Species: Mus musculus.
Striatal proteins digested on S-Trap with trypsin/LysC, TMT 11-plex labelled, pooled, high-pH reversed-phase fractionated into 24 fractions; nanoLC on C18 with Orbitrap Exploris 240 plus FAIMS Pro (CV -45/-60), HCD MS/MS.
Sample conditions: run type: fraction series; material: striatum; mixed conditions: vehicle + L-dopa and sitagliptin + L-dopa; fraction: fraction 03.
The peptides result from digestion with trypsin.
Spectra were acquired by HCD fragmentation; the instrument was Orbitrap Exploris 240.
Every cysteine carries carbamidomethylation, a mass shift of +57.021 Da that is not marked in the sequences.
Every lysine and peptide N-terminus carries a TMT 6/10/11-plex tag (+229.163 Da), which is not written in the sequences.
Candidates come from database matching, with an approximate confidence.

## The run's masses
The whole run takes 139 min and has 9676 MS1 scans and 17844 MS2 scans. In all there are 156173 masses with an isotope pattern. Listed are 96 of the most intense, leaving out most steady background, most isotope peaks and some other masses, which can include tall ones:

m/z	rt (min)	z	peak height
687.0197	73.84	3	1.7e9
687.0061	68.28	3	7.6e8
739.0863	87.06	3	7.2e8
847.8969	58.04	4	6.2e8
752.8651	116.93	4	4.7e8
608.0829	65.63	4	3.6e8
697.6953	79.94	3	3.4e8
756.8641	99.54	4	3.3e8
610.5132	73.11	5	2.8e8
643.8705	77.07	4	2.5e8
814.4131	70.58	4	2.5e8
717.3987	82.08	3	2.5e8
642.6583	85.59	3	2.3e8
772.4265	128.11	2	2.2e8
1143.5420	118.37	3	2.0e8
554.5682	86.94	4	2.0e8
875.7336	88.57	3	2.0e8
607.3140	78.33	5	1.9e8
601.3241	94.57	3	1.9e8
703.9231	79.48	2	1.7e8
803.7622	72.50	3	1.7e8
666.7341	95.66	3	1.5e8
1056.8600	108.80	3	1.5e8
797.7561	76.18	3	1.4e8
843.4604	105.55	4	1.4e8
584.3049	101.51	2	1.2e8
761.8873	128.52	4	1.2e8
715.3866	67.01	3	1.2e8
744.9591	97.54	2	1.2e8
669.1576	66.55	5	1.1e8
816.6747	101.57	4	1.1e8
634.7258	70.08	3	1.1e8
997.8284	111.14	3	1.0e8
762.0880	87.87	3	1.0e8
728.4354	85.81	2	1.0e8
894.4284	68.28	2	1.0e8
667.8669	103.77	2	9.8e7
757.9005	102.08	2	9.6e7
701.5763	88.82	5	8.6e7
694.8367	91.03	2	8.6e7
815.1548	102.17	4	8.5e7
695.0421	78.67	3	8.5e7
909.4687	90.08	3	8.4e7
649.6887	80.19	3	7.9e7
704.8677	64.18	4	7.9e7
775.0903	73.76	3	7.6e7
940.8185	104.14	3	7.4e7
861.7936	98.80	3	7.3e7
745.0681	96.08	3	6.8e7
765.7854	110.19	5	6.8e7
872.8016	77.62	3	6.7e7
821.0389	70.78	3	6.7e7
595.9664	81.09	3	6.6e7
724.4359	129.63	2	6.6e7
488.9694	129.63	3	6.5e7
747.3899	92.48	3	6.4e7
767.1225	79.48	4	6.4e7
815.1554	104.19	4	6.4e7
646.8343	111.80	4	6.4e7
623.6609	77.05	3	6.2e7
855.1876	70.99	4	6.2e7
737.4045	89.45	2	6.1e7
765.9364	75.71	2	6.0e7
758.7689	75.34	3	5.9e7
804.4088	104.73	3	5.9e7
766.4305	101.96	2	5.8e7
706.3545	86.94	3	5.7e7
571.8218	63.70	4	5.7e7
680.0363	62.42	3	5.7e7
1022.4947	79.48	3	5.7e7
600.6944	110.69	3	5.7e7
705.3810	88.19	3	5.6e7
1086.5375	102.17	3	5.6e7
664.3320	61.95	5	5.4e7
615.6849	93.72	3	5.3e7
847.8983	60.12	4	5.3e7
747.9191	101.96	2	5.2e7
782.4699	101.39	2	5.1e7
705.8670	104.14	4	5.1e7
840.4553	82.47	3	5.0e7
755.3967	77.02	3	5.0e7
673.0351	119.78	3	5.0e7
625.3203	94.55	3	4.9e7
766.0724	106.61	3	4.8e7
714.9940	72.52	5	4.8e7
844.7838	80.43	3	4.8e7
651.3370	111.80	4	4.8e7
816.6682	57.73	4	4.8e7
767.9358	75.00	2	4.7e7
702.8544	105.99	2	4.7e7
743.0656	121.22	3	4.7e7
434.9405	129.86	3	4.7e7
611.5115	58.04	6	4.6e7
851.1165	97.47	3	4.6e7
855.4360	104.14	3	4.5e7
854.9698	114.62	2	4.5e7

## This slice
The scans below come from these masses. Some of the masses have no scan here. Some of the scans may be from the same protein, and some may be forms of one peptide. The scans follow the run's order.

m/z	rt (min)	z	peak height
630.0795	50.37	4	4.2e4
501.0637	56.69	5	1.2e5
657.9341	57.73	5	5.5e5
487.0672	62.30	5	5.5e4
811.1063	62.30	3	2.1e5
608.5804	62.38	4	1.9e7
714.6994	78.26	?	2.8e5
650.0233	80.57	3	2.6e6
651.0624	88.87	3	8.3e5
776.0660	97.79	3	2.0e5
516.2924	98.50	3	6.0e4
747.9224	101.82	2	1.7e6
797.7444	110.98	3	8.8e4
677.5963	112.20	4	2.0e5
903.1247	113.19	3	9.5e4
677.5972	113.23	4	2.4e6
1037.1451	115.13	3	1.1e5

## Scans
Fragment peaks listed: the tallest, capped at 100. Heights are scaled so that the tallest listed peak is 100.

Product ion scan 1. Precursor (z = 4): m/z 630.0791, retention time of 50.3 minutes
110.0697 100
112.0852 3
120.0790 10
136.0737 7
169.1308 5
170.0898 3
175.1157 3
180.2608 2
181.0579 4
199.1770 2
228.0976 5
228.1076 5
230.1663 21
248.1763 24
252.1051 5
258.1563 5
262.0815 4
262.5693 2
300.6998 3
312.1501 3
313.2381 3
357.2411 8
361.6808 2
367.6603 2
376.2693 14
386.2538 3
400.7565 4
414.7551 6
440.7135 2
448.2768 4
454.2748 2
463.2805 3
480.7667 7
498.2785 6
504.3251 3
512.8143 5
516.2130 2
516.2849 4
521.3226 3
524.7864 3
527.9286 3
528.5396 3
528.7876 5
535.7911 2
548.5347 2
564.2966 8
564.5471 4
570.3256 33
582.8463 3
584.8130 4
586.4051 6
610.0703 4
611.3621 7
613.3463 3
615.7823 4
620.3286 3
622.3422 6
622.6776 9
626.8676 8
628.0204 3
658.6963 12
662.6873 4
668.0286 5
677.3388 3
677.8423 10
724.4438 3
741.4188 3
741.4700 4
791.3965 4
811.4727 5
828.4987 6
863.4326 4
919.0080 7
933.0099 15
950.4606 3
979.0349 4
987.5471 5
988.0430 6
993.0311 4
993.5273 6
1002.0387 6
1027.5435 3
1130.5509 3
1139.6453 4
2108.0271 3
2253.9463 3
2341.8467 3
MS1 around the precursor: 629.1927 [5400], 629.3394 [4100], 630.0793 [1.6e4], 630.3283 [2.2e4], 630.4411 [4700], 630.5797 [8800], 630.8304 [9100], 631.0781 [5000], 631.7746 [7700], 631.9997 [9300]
Marked peaks:
- 516.21: y4
- 258.16: b2²⁺ +RE
- 741.47: b4 +IL
- 828.50: b5 +S
- 414.76: b5²⁺
- 463.28: b6²⁺ +P
- 512.81: b7²⁺ +V
- 1139.65: b8 +D
- 570.33: b8²⁺
- 626.87: b9²⁺ +I
- 933.01: b14²⁺
- 622.34: b14³⁺
- 668.03: b15³⁺ +H
- 498.28: b2-NH3
- 611.36: b3-NH3
- 724.44: b4-NH3
- 811.47: b5-NH3
- 454.27: b6-H2O²⁺
- 993.03: b15-NH3²⁺
- 252.11: internal-NH
- 262.08: internal-NM(+15.99)
- 312.15: internal-PVD
- 110.07: H immonium
- 112.09: R-NH3 immonium
- 230.17: whole tag
- 622.68: b14³⁺ iso1
- 993.53: b15-NH3²⁺ iso1
Candidate: REILSPVDIIDRNNHHNM(+15.99)V (99%)
Source protein: Phospholipid phosphatase 3 (Plpp3, Q99JY8)

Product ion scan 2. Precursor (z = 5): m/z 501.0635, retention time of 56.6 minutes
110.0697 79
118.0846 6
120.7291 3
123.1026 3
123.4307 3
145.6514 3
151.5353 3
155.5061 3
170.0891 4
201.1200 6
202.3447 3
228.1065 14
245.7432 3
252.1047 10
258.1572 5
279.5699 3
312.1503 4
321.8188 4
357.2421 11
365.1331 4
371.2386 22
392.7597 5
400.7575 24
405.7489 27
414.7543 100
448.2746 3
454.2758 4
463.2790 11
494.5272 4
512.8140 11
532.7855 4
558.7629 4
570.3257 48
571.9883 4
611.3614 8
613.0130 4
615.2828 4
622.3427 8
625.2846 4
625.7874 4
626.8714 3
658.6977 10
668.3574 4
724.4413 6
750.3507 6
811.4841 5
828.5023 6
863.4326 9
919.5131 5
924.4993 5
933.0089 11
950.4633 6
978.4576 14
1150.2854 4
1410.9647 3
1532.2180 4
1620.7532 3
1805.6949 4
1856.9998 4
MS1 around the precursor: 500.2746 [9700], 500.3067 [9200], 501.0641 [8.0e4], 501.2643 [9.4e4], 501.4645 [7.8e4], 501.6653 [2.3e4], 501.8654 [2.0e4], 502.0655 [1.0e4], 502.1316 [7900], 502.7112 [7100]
Relative to scan 1, the neutral mass is about 16.01 Da lighter. Shared peaks include scan 1's b5, b5²⁺, b6²⁺, b7²⁺, b8²⁺, b9²⁺, b14²⁺ and b14³⁺.
Marked peaks:
- 118.08: y1 +V
- 625.28: y10²⁺
- 258.16: b2²⁺ +RE
- 371.24: b4²⁺ +IL
- 828.50: b5 +S
- 414.75: b5²⁺
- 463.28: b6²⁺ +P
- 512.81: b7²⁺ +V
- 570.33: b8²⁺ +D
- 626.87: b9²⁺ +I
- 933.01: b14²⁺
- 622.34: b14³⁺
- 611.36: b3-NH3
- 724.44: b4-NH3
- 405.75: b5-H2O²⁺
- 454.28: b6-H2O²⁺
- 924.50: b14-NH3²⁺
- 201.12: internal-LS
- 252.10: internal-NH
- 312.15: internal-PVD
- 110.07: H immonium
- 625.79: y10²⁺ iso1
Candidate: REILSPVDIIDRNNHHNMV (99%)
Source protein: Phospholipid phosphatase 3 (Plpp3, Q99JY8)

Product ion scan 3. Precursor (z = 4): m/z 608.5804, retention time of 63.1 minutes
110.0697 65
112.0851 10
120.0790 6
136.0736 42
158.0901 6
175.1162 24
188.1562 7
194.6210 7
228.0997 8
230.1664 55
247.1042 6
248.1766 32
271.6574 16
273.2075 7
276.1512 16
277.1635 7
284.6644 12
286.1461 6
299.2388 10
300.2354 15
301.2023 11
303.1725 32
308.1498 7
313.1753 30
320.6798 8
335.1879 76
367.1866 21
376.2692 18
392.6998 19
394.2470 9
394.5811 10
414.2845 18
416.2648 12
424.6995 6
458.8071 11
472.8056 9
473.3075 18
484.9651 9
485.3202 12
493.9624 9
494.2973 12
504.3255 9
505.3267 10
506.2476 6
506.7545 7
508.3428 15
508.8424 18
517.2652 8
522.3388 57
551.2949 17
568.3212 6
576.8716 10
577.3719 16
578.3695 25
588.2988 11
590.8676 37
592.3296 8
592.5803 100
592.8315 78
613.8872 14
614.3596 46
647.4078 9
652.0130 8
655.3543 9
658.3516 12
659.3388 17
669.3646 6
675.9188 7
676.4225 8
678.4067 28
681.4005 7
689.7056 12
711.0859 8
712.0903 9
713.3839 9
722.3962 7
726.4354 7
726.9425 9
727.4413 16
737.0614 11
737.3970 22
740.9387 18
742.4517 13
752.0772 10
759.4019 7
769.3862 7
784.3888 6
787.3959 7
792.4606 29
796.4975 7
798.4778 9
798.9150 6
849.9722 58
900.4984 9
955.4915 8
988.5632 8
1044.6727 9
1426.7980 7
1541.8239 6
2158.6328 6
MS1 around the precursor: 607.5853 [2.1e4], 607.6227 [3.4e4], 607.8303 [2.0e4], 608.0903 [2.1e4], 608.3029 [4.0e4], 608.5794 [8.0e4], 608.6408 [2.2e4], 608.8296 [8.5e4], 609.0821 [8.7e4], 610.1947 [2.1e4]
Marked peaks:
- 175.12: y1 +R
- 194.62: y3²⁺ +RG
- 367.19: y6²⁺ +TPM(+15.99)
- 424.70: y7²⁺ +D
- 301.20: b1 +A
- 414.28: b2 +L
- 485.32: b3 +A
- 614.36: b4 +E
- 727.44: b5 +I
- 798.48: b6 +A
- 578.37: b7²⁺ +K
- 613.89: b8²⁺ +A
- 678.41: b9²⁺ +E
- 792.46: b11²⁺ +LD
- 849.97: b12²⁺ +D
- 900.50: b13²⁺ +T
- 158.09: y1-NH3
- 568.32: y5-CH4SO
- 308.15: y5-NH3²⁺
- 669.36: y6-CH4SO
- 335.19: y6-CH4SO²⁺
- 784.39: y7-CH4SO
- 392.70: y7-CH4SO²⁺
- 726.44: b10-NH3²⁺
- 273.21: a1
- 592.58: precursor-CH4SO⁴⁺
- 112.09: R-NH3 immonium
- 230.17: whole tag
- 592.83: precursor-CH4SO⁴⁺ iso1
- 726.94: b10-NH3²⁺ iso1
Candidate: ALAEIAKAELDDTPM(+15.99)RGR (99%)
Source protein: Splicing factor, proline- and glutamine-rich (Sfpq, Q8VIJ6)

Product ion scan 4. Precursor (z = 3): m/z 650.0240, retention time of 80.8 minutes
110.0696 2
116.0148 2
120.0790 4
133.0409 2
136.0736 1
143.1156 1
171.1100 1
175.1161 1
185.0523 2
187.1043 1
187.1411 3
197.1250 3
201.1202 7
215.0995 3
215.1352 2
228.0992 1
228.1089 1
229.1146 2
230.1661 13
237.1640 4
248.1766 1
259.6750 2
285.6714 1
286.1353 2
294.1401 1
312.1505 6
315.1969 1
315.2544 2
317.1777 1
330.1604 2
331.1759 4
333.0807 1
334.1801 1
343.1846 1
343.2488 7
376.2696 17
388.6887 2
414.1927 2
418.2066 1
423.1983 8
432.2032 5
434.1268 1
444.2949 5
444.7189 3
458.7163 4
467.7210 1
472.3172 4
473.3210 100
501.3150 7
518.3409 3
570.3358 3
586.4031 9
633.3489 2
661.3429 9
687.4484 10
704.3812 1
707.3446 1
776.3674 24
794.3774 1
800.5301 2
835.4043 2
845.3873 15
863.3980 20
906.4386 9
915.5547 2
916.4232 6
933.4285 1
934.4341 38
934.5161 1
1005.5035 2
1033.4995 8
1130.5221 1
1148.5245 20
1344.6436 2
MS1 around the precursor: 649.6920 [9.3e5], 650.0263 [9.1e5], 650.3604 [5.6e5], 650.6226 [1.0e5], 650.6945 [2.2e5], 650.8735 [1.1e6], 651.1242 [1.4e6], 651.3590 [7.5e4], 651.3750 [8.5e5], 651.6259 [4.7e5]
Marked peaks:
- 376.27: y1 +K
- 473.32: y2 +P
- 237.16: y2²⁺
- 586.40: y3 +L
- 687.45: y4 +T
- 800.53: y5 +L
- 915.55: y6 +D
- 343.25: b1 +I
- 444.29: b2 +T
- 501.32: b3 +G
- 661.34: b4 +C
- 776.37: b5 +D
- 863.40: b6 +S
- 934.43: b7 +A
- 1033.50: b8 +V
- 1148.52: b9 +D
- 845.39: b6-H2O
- 916.42: b7-H2O
- 1130.52: b9-H2O
- 1344.64: b11-H2O
- 315.25: a1
- 633.35: a4
- 835.40: a6
- 906.44: a7
- 1005.50: a8
- 143.12: internal-AV-CO
- 171.11: internal-AV
- 187.10: internal-VD-CO
- 187.14: internal-LT-CO
- 197.13: internal-LT-H2O
- 201.12: internal-DL-CO
- 215.10: internal-VD
- 215.14: internal-LT
- 229.11: internal-DL
- 286.14: internal-AVD
- 312.15: internal-DLT-H2O
- 330.16: internal-DLT
- 333.08: internal-GCD
- 434.13: internal-TGCD
- 133.04: C(cam) immonium
- 230.17: whole tag
Candidate: ITGCDSAVDLTLPK (99%)
Source protein: Sec1 family domain-containing protein 2 (Scfd2, Q8BTY8)

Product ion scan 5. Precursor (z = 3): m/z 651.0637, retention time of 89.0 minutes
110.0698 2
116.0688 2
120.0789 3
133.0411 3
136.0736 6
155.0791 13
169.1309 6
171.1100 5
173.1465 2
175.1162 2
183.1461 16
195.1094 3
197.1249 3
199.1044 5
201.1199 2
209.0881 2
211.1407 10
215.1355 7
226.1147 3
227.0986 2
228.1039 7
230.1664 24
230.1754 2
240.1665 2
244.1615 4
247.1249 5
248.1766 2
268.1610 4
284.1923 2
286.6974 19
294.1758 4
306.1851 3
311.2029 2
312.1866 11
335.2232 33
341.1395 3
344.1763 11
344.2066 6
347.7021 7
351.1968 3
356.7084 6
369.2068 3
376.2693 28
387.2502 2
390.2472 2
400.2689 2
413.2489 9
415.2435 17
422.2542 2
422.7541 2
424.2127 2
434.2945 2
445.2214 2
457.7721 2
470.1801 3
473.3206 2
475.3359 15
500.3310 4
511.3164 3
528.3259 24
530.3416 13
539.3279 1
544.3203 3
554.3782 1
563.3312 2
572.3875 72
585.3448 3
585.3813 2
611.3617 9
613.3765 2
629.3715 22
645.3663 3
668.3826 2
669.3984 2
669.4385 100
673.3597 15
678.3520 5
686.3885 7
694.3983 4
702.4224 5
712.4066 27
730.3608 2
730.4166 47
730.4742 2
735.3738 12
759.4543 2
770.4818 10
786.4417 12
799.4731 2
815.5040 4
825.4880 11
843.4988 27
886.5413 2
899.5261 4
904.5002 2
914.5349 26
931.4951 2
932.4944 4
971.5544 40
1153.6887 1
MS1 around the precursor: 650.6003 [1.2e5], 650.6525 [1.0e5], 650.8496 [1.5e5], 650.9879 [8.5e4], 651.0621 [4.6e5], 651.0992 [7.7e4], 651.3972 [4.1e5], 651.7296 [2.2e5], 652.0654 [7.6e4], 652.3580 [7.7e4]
Marked peaks:
- 376.27: y1 +K
- 475.34: y2 +V
- 572.39: y3 +P
- 286.70: y3²⁺
- 669.44: y4 +P
- 335.22: y4²⁺
- 770.48: y5 +T
- 344.21: b1 +N
- 415.24: b2 +A
- 528.33: b3 +L
- 629.37: b4 +T
- 730.42: b5 +T
- 843.50: b6 +L
- 914.53: b7 +A
- 971.55: b8 +G
- 554.38: y3-H2O
- 611.36: b4-H2O
- 712.41: b5-H2O
- 825.49: b6-H2O
- 387.25: a2
- 500.33: a3
- 702.42: a5
- 815.50: a6
- 886.54: a7
- 155.08: internal-GP
- 169.13: internal-PV-CO
- 171.11: internal-TP-CO
- 183.15: internal-PL-CO
- 195.11: internal-PP
- 197.12: internal-PV
- 199.10: internal-TP
- 211.14: internal-PL
- 215.14: internal-LT
- 226.11: internal-AGP
- 268.16: internal-GPL
- 294.18: internal-PPV
- 312.19: internal-PLT
- 369.21: internal-GPLT
- 230.17: whole tag
Candidate: NALTTLAGPLTPPVK (99%)
Source protein: Negative elongation factor A (Nelfa, Q8BG30)

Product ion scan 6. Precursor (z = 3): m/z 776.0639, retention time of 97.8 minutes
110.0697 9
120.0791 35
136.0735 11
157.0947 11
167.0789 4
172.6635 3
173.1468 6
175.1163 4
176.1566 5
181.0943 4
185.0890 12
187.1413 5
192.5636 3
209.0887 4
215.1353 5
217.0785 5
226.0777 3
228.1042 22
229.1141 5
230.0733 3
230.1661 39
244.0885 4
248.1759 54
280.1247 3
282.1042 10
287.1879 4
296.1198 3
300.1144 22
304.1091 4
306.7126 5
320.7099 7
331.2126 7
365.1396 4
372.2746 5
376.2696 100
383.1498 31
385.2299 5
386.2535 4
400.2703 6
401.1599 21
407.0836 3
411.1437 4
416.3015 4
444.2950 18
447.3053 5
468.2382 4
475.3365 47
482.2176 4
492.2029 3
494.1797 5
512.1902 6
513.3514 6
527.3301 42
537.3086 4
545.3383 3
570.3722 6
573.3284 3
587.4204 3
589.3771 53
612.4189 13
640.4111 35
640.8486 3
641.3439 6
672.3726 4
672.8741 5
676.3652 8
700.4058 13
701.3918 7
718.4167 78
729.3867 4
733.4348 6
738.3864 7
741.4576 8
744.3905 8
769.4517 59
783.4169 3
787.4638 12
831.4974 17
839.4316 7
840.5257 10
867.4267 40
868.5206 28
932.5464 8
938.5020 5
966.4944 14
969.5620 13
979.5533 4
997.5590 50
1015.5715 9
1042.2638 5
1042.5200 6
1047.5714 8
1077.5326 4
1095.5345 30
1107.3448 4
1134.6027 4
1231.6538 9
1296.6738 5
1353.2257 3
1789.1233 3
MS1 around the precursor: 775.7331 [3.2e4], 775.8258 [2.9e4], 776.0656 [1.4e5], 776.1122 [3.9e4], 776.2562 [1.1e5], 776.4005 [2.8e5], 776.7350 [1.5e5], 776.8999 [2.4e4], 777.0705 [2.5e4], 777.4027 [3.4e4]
Marked peaks:
- 376.27: y1 +K
- 475.34: y2 +V
- 589.38: y3 +N
- 718.42: y4 +E
- 831.50: y5 +I
- 932.55: y6 +T
- 1047.57: y7 +D
- 1134.60: y8 +S
- 1231.65: y9 +P
- 331.21: b1 +T
- 444.30: b2 +I
- 738.39: b4 +T(+79.97)L
- 867.43: b5 +E
- 966.49: b6 +V
- 1095.53: b7 +E
- 700.41: y4-H2O
- 701.39: y4-NH3
- 527.33: b3-H3PO4
- 640.41: b4-H3PO4
- 769.45: b5-H3PO4
- 868.52: b6-H3PO4
- 997.56: b7-H3PO4
- 1077.53: b7-H2O
- 1296.67: b10-H3PO4
- 416.30: a2
- 839.43: a5
- 938.50: a6
- 157.09: internal-PS-CO
- 167.08: internal-PS-H2O
- 185.09: internal-PS
- 187.14: internal-TI-CO
- 215.14: internal-TI
- 217.08: internal-DT
- 226.08: internal-EN-H2O
- 229.11: internal-EV
- 244.09: internal-EN
- 282.10: internal-PSD-H2O
- 300.11: internal-PSD
- 304.11: internal-SDT
- 401.16: internal-PSDT
- 230.17: whole tag
Candidate: TIT(+79.97)LEVEPSDTIENVK (98%)
Source protein: Ubiquitin-ribosomal protein eS31 fusion protein (Rps27a, P62983) (or a close relative)

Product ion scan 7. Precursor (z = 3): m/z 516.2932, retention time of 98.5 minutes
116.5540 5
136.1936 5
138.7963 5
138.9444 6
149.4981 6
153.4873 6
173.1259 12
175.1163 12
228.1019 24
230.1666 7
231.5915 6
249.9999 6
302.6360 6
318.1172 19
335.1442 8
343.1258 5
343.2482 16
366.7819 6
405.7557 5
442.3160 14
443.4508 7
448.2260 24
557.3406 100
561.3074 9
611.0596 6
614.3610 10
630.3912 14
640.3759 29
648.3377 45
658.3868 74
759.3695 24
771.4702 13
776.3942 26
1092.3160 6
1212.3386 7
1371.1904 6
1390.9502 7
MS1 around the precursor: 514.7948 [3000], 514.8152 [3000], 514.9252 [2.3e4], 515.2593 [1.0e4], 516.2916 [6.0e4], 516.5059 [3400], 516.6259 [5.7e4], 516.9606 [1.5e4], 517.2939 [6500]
Marked peaks:
- 175.12: y1 +R
- 335.14: y2 +C
- 448.23: y3 +I
- 561.31: y4 +I
- 648.34: y5 +S
- 776.39: y6 +Q
- 343.25: b1 +I
- 442.32: b2 +V
- 557.34: b3 +D
- 658.39: b4 +T
- 771.47: b5 +L
- 318.12: y2-NH3
- 759.37: y6-NH3
- 640.38: b4-H2O
- 630.39: a4
- 230.17: whole tag
Candidate: IVDTLQSIICR (99%)
Source protein: Sec1 family domain-containing protein 2 (Scfd2, Q8BTY8)

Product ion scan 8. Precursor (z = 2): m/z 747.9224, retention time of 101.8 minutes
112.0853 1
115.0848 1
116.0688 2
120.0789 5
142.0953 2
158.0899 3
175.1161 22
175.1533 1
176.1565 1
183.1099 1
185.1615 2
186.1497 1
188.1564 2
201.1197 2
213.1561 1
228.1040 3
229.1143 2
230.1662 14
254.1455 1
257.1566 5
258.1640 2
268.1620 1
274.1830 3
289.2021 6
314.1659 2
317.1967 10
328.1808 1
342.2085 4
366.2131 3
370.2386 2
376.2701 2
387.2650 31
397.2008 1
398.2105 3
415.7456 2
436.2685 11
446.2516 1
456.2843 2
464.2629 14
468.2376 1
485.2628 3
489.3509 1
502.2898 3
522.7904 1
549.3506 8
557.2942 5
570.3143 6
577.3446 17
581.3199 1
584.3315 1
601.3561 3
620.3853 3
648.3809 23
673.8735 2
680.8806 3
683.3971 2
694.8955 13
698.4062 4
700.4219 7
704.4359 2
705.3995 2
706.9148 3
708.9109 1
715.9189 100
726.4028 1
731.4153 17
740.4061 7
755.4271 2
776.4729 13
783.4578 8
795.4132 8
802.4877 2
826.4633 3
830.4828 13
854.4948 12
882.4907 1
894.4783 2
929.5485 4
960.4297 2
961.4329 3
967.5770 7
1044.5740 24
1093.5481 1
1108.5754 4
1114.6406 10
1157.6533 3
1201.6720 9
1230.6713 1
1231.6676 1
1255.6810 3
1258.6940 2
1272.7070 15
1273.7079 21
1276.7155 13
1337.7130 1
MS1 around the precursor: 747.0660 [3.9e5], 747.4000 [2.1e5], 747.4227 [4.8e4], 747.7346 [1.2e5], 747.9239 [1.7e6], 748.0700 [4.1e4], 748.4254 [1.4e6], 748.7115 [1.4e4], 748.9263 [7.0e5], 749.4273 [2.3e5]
Marked peaks:
- 175.12: y1 +R
- 274.18: y2 +V
- 387.27: y3 +I
- 502.29: y4 +D
- 601.36: y5 +V
- 700.42: y6 +V
- 317.20: b1 +S
- 464.26: b2 +F
- 577.34: b3 +L
- 648.38: b4 +A
- 795.41: b5 +M(+15.99)
- 894.48: b6 +V
- 1108.58: b8 +VD
- 158.09: y1-NH3
- 257.16: y2-NH3
- 370.24: y3-NH3
- 485.26: y4-NH3
- 584.33: y5-NH3
- 683.40: y6-NH3
- 783.46: y7-CH4SO
- 854.49: y8-CH4SO
- 967.58: y9-CH4SO
- 1114.64: y10-CH4SO
- 446.25: b2-H2O
- 731.42: b5-CH4SO
- 830.48: b6-CH4SO
- 929.55: b7-CH4SO
- 1044.57: b8-CH4SO
- 1157.65: b9-CH4SO
- 289.20: a1
- 436.27: a2
- 549.35: a3
- 620.39: a4
- 715.92: precursor-CH4SO²⁺
- 314.17: internal-VVD
- 328.18: internal-VDI
- 112.09: R-NH3 immonium
- 120.08: F immonium
- 230.17: whole tag
Candidate: SFLAM(+15.99)VVDIVR (99%)
Source protein: Pyridoxal kinase (Pdxk, Q8K183)

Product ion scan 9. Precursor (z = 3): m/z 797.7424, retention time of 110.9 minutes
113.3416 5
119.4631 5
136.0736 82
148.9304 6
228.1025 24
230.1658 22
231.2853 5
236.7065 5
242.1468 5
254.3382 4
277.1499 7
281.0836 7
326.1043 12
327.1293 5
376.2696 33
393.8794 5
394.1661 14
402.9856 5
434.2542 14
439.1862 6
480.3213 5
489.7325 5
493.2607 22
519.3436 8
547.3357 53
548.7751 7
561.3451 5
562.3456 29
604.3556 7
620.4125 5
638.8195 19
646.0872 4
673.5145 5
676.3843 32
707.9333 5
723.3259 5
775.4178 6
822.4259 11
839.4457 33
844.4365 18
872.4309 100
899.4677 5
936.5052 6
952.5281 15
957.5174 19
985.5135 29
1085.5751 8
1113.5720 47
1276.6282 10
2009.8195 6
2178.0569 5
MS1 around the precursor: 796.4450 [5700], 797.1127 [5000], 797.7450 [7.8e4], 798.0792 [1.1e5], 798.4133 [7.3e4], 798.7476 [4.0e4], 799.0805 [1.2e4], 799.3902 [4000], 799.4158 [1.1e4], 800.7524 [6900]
Marked peaks:
- 376.27: y1 +K
- 562.35: y2 +W
- 676.38: y3 +N
- 839.45: y4 +Y
- 952.53: y5 +L
- 434.25: b2 +FG
- 547.34: b3 +I
- 604.36: b4 +G
- 872.43: b7 +D(-18.01)GN
- 985.51: b8 +L
- 1113.57: b9 +Q
- 1276.63: b10 +Y
- 822.43: y4-NH3
- 519.34: a3
- 844.44: a7
- 957.52: a8
- 1085.58: a9
- 242.15: internal-LQ
- 277.15: internal-YL
- 326.10: internal-GD(-18.01)GN
- 327.13: internal-YY
- 136.07: Y immonium
- 230.17: whole tag
Candidate: FGIGD(-18.01)GNLQYYLYNWK (85%)
Source protein: Glycylpeptide N-tetradecanoyltransferase 1 (Nmt1, O70310)

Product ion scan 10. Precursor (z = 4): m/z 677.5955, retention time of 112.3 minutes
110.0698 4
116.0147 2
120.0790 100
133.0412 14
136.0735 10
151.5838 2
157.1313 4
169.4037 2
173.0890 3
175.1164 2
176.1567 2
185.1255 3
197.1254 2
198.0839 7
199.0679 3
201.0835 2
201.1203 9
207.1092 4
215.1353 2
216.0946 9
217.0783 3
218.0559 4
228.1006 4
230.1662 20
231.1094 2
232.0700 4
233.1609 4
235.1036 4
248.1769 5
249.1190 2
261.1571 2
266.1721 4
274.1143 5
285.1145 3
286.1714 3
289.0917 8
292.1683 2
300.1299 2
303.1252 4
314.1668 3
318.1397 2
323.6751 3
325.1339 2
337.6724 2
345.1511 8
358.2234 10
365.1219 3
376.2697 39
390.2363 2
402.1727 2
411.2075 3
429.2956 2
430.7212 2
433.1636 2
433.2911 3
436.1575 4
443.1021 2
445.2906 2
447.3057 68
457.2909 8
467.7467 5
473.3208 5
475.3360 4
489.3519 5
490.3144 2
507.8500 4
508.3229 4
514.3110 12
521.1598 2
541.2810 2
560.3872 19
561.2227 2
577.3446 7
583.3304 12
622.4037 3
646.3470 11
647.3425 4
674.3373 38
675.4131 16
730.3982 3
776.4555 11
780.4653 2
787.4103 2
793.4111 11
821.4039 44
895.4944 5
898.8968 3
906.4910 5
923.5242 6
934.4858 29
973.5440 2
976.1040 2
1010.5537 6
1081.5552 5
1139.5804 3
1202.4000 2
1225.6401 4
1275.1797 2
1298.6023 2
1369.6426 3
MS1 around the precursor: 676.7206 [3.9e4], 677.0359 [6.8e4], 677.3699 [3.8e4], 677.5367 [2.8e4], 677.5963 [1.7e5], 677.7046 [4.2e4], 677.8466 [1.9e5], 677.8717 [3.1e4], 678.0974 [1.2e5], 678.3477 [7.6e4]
Marked peaks:
- 376.27: y1 +K
- 447.31: y2 +A
- 560.39: y3 +I
- 675.41: y4 +D
- 776.46: y5 +T
- 923.52: y6 +F
- 1010.55: y7 +S
- 1225.64: y9 +SQ
- 358.22: b1 +Q
- 457.29: b2 +V
- 514.31: b3 +G
- 674.34: b4 +C
- 821.40: b5 +F
- 934.49: b6 +L
- 1081.56: b7 +F
- 1298.60: b9 +GC
- 1369.64: b10 +A
- 906.49: y6-NH3
- 429.30: a2
- 646.35: a4
- 793.41: a5
- 157.13: internal-AI-CO
- 185.13: internal-AI
- 198.08: internal-SQ-H2O
- 199.07: internal-TD-H2O
- 201.12: internal-IS
- 207.11: internal-SF-CO
- 216.09: internal-SQ
- 217.08: internal-TD
- 218.06: internal-GC
- 231.11: internal-FT-H2O
- 232.07: internal-CA
- 233.16: internal-FL-CO
- 235.10: internal-SF
- 249.12: internal-FT
- 261.16: internal-FL
- 285.11: internal-SQS-H2O
- 289.09: internal-GCA
- 303.13: internal-SQS
- 345.15: internal-CAI
- 365.12: internal-GCF
- 402.17: internal-GCAI
- 436.16: internal-FGCA
- 120.08: F immonium
- 133.04: C(cam) immonium
- 230.17: whole tag
Candidate: QVGCFLFGCAISQSFTDIAK (99%)
Source protein: Phospholipid phosphatase 3 (Plpp3, Q99JY8)

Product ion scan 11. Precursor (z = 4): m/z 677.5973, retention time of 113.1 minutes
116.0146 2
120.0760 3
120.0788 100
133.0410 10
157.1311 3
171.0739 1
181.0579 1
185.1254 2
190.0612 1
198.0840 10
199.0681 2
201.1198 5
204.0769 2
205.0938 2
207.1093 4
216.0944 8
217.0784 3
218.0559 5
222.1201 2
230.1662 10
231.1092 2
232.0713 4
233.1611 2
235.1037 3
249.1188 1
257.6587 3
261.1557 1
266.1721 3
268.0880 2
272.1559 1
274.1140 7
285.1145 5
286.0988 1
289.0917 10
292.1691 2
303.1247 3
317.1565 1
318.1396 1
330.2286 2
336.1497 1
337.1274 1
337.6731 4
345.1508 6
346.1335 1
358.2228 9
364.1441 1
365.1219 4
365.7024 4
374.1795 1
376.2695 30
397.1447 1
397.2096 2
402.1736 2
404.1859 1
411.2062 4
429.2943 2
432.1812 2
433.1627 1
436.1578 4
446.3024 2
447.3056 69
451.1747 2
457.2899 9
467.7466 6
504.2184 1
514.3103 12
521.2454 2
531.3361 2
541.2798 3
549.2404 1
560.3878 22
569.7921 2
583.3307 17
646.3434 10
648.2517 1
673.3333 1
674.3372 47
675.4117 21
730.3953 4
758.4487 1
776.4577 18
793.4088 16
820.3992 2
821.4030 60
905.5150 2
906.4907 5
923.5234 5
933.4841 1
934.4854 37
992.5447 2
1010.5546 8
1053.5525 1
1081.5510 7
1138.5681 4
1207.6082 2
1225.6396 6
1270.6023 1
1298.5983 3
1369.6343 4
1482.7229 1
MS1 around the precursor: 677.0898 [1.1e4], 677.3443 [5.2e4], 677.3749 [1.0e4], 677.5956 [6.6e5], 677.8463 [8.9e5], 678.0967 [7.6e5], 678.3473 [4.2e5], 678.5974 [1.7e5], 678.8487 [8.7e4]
The same precursor as scan 10. The peaks in common include scan 10's y1, y2, y3, y4, y5, y6, y7 and y9.
Marked peaks:
- 376.27: y1 +K
- 447.31: y2 +A
- 560.39: y3 +I
- 675.41: y4 +D
- 776.46: y5 +T
- 923.52: y6 +F
- 1010.55: y7 +S
- 1225.64: y9 +SQ
- 358.22: b1 +Q
- 457.29: b2 +V
- 514.31: b3 +G
- 674.34: b4 +C
- 821.40: b5 +F
- 934.49: b6 +L
- 1081.55: b7 +F
- 1138.57: b8 +G
- 1298.60: b9 +C
- 1369.63: b10 +A
- 1482.72: b11 +I
- 758.45: y5-H2O
- 905.52: y6-H2O
- 906.49: y6-NH3
- 992.54: y7-H2O
- 330.23: a1
- 429.29: a2
- 646.34: a4
- 793.41: a5
- 1053.55: a7
- 1270.60: a9
- 673.33: precursor-NH3⁴⁺
- 157.13: internal-AI-CO
- 185.13: internal-AI
- 190.06: internal-GC-CO
- 198.08: internal-SQ-H2O
- 199.07: internal-TD-H2O
- 201.12: internal-IS
- 204.08: internal-CA-CO
- 205.09: internal-FG
- 207.11: internal-SF-CO
- 216.09: internal-SQ
- 217.08: internal-TD
- 218.06: internal-GC
- 231.11: internal-FT-H2O
- 232.07: internal-CA
- 233.16: internal-FL-CO
- 235.10: internal-SF
- 249.12: internal-FT
- 261.16: internal-FL
- 272.16: internal-AIS
- 285.11: internal-SQS-H2O
- 289.09: internal-GCA
- 303.12: internal-SQS
- 318.14: internal-SFT-H2O
- 336.15: internal-SFT
- 345.15: internal-CAI
- 346.13: internal-FTD-H2O
- 364.14: internal-FTD
- 365.12: internal-GCF
- 402.17: internal-GCAI
- 432.18: internal-CAIS
- 436.16: internal-FGCA
- 451.17: internal-SFTD
- 120.08: F immonium
- 133.04: C(cam) immonium
- 230.17: whole tag
Candidate: QVGCFLFGCAISQSFTDIAK (99%)
Source protein: Phospholipid phosphatase 3 (Plpp3, Q99JY8)

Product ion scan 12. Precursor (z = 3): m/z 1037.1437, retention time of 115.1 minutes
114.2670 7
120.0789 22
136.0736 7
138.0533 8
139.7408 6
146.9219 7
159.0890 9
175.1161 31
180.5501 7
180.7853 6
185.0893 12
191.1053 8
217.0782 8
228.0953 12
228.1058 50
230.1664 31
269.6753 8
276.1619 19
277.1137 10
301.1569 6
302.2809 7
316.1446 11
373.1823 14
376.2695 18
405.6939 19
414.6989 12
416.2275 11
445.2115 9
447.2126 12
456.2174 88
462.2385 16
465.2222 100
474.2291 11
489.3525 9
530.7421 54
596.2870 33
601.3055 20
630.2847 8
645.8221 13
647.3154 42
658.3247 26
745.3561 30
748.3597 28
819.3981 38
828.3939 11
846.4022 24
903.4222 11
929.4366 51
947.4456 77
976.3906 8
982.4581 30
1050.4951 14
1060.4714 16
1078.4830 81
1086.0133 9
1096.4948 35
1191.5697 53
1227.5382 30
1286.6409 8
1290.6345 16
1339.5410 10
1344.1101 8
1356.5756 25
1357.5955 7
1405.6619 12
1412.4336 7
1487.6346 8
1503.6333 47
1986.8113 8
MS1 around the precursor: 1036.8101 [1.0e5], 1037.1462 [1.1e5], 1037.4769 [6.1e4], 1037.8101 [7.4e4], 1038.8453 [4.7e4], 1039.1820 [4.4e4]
Marked peaks:
- 175.12: y1 +R
- 276.16: y2 +T
- 462.24: y3 +W
- 647.32: y5 +GQ
- 748.36: y6 +T
- 819.40: y7 +A
- 982.46: y8 +Y
- 1096.49: y9 +N
- 1227.54: y10 +M
- 1356.58: y11 +E
- 1503.63: y12 +F
- 416.23: b2 +AD
- 601.31: b4 +GQ
- 658.32: b5 +G
- 745.36: b6 +S
- 846.40: b7 +T
- 947.45: b8 +T
- 1078.48: b9 +M
- 1191.57: b10 +L
- 1290.63: b11 +V
- 1405.66: b12 +D
- 445.21: y3-NH3
- 630.28: y5-NH3
- 1339.54: y11-NH3
- 828.39: b7-H2O
- 929.44: b8-H2O
- 1060.47: b9-H2O
- 1050.50: a9
- 217.08: internal-DT
- 277.11: internal-FE
- 316.14: internal-VDT
- 120.08: F immonium
- 136.07: Y immonium
- 159.09: W immonium
- 230.17: whole tag
Candidate: ADGQGSTTMLVDTVFEMNYATGQWTR isolated at M+1 (99%)
Source protein: Negative elongation factor A (Nelfa, Q8BG30)

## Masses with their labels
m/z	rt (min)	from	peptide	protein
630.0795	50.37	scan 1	REILSPVDIIDRNNHHNM(+15.99)V	Plpp3
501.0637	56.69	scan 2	REILSPVDIIDRNNHHNMV	Plpp3
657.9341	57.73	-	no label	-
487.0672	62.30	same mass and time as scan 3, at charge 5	ALAEIAKAELDDTPM(+15.99)RGR	Sfpq
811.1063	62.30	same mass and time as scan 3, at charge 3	ALAEIAKAELDDTPM(+15.99)RGR	Sfpq
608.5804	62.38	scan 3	ALAEIAKAELDDTPM(+15.99)RGR	Sfpq
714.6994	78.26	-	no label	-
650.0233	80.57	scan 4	ITGCDSAVDLTLPK	Scfd2
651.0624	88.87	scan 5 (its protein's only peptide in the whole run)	NALTTLAGPLTPPVK	Nelfa (rests on one peptide)
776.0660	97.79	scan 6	TIT(+79.97)LEVEPSDTIENVK	Rps27a (or a close relative)
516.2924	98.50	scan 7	IVDTLQSIICR	Scfd2
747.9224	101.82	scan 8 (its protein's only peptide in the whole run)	SFLAM(+15.99)VVDIVR	Pdxk (rests on one peptide)
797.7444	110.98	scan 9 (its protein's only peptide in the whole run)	FGIGD(-18.01)GNLQYYLYNWK	Nmt1 (rests on one peptide)
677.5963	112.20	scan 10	QVGCFLFGCAISQSFTDIAK	Plpp3
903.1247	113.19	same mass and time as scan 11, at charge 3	QVGCFLFGCAISQSFTDIAK	Plpp3
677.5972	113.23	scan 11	QVGCFLFGCAISQSFTDIAK	Plpp3
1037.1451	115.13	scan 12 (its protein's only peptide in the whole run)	ADGQGSTTMLVDTVFEMNYATGQWTR isolated at M+1	Nelfa (rests on one peptide)

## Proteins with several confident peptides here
- Scans 1, 2, 10 and 11: 2 peptides of Phospholipid phosphatase 3 (Plpp3, Q99JY8). These scans cover residues 130-149 and 294-312 of its 312 residues.
- Scans 4 and 7: 2 peptides of Sec1 family domain-containing protein 2 (Scfd2, Q8BTY8). These scans cover residues 85-95 and 519-532 of its 684 residues.
- Scans 5 and 12: 2 peptides of Negative elongation factor A (Nelfa, Q8BG30). These scans cover residues 147-161 and 494-519 of its 530 residues.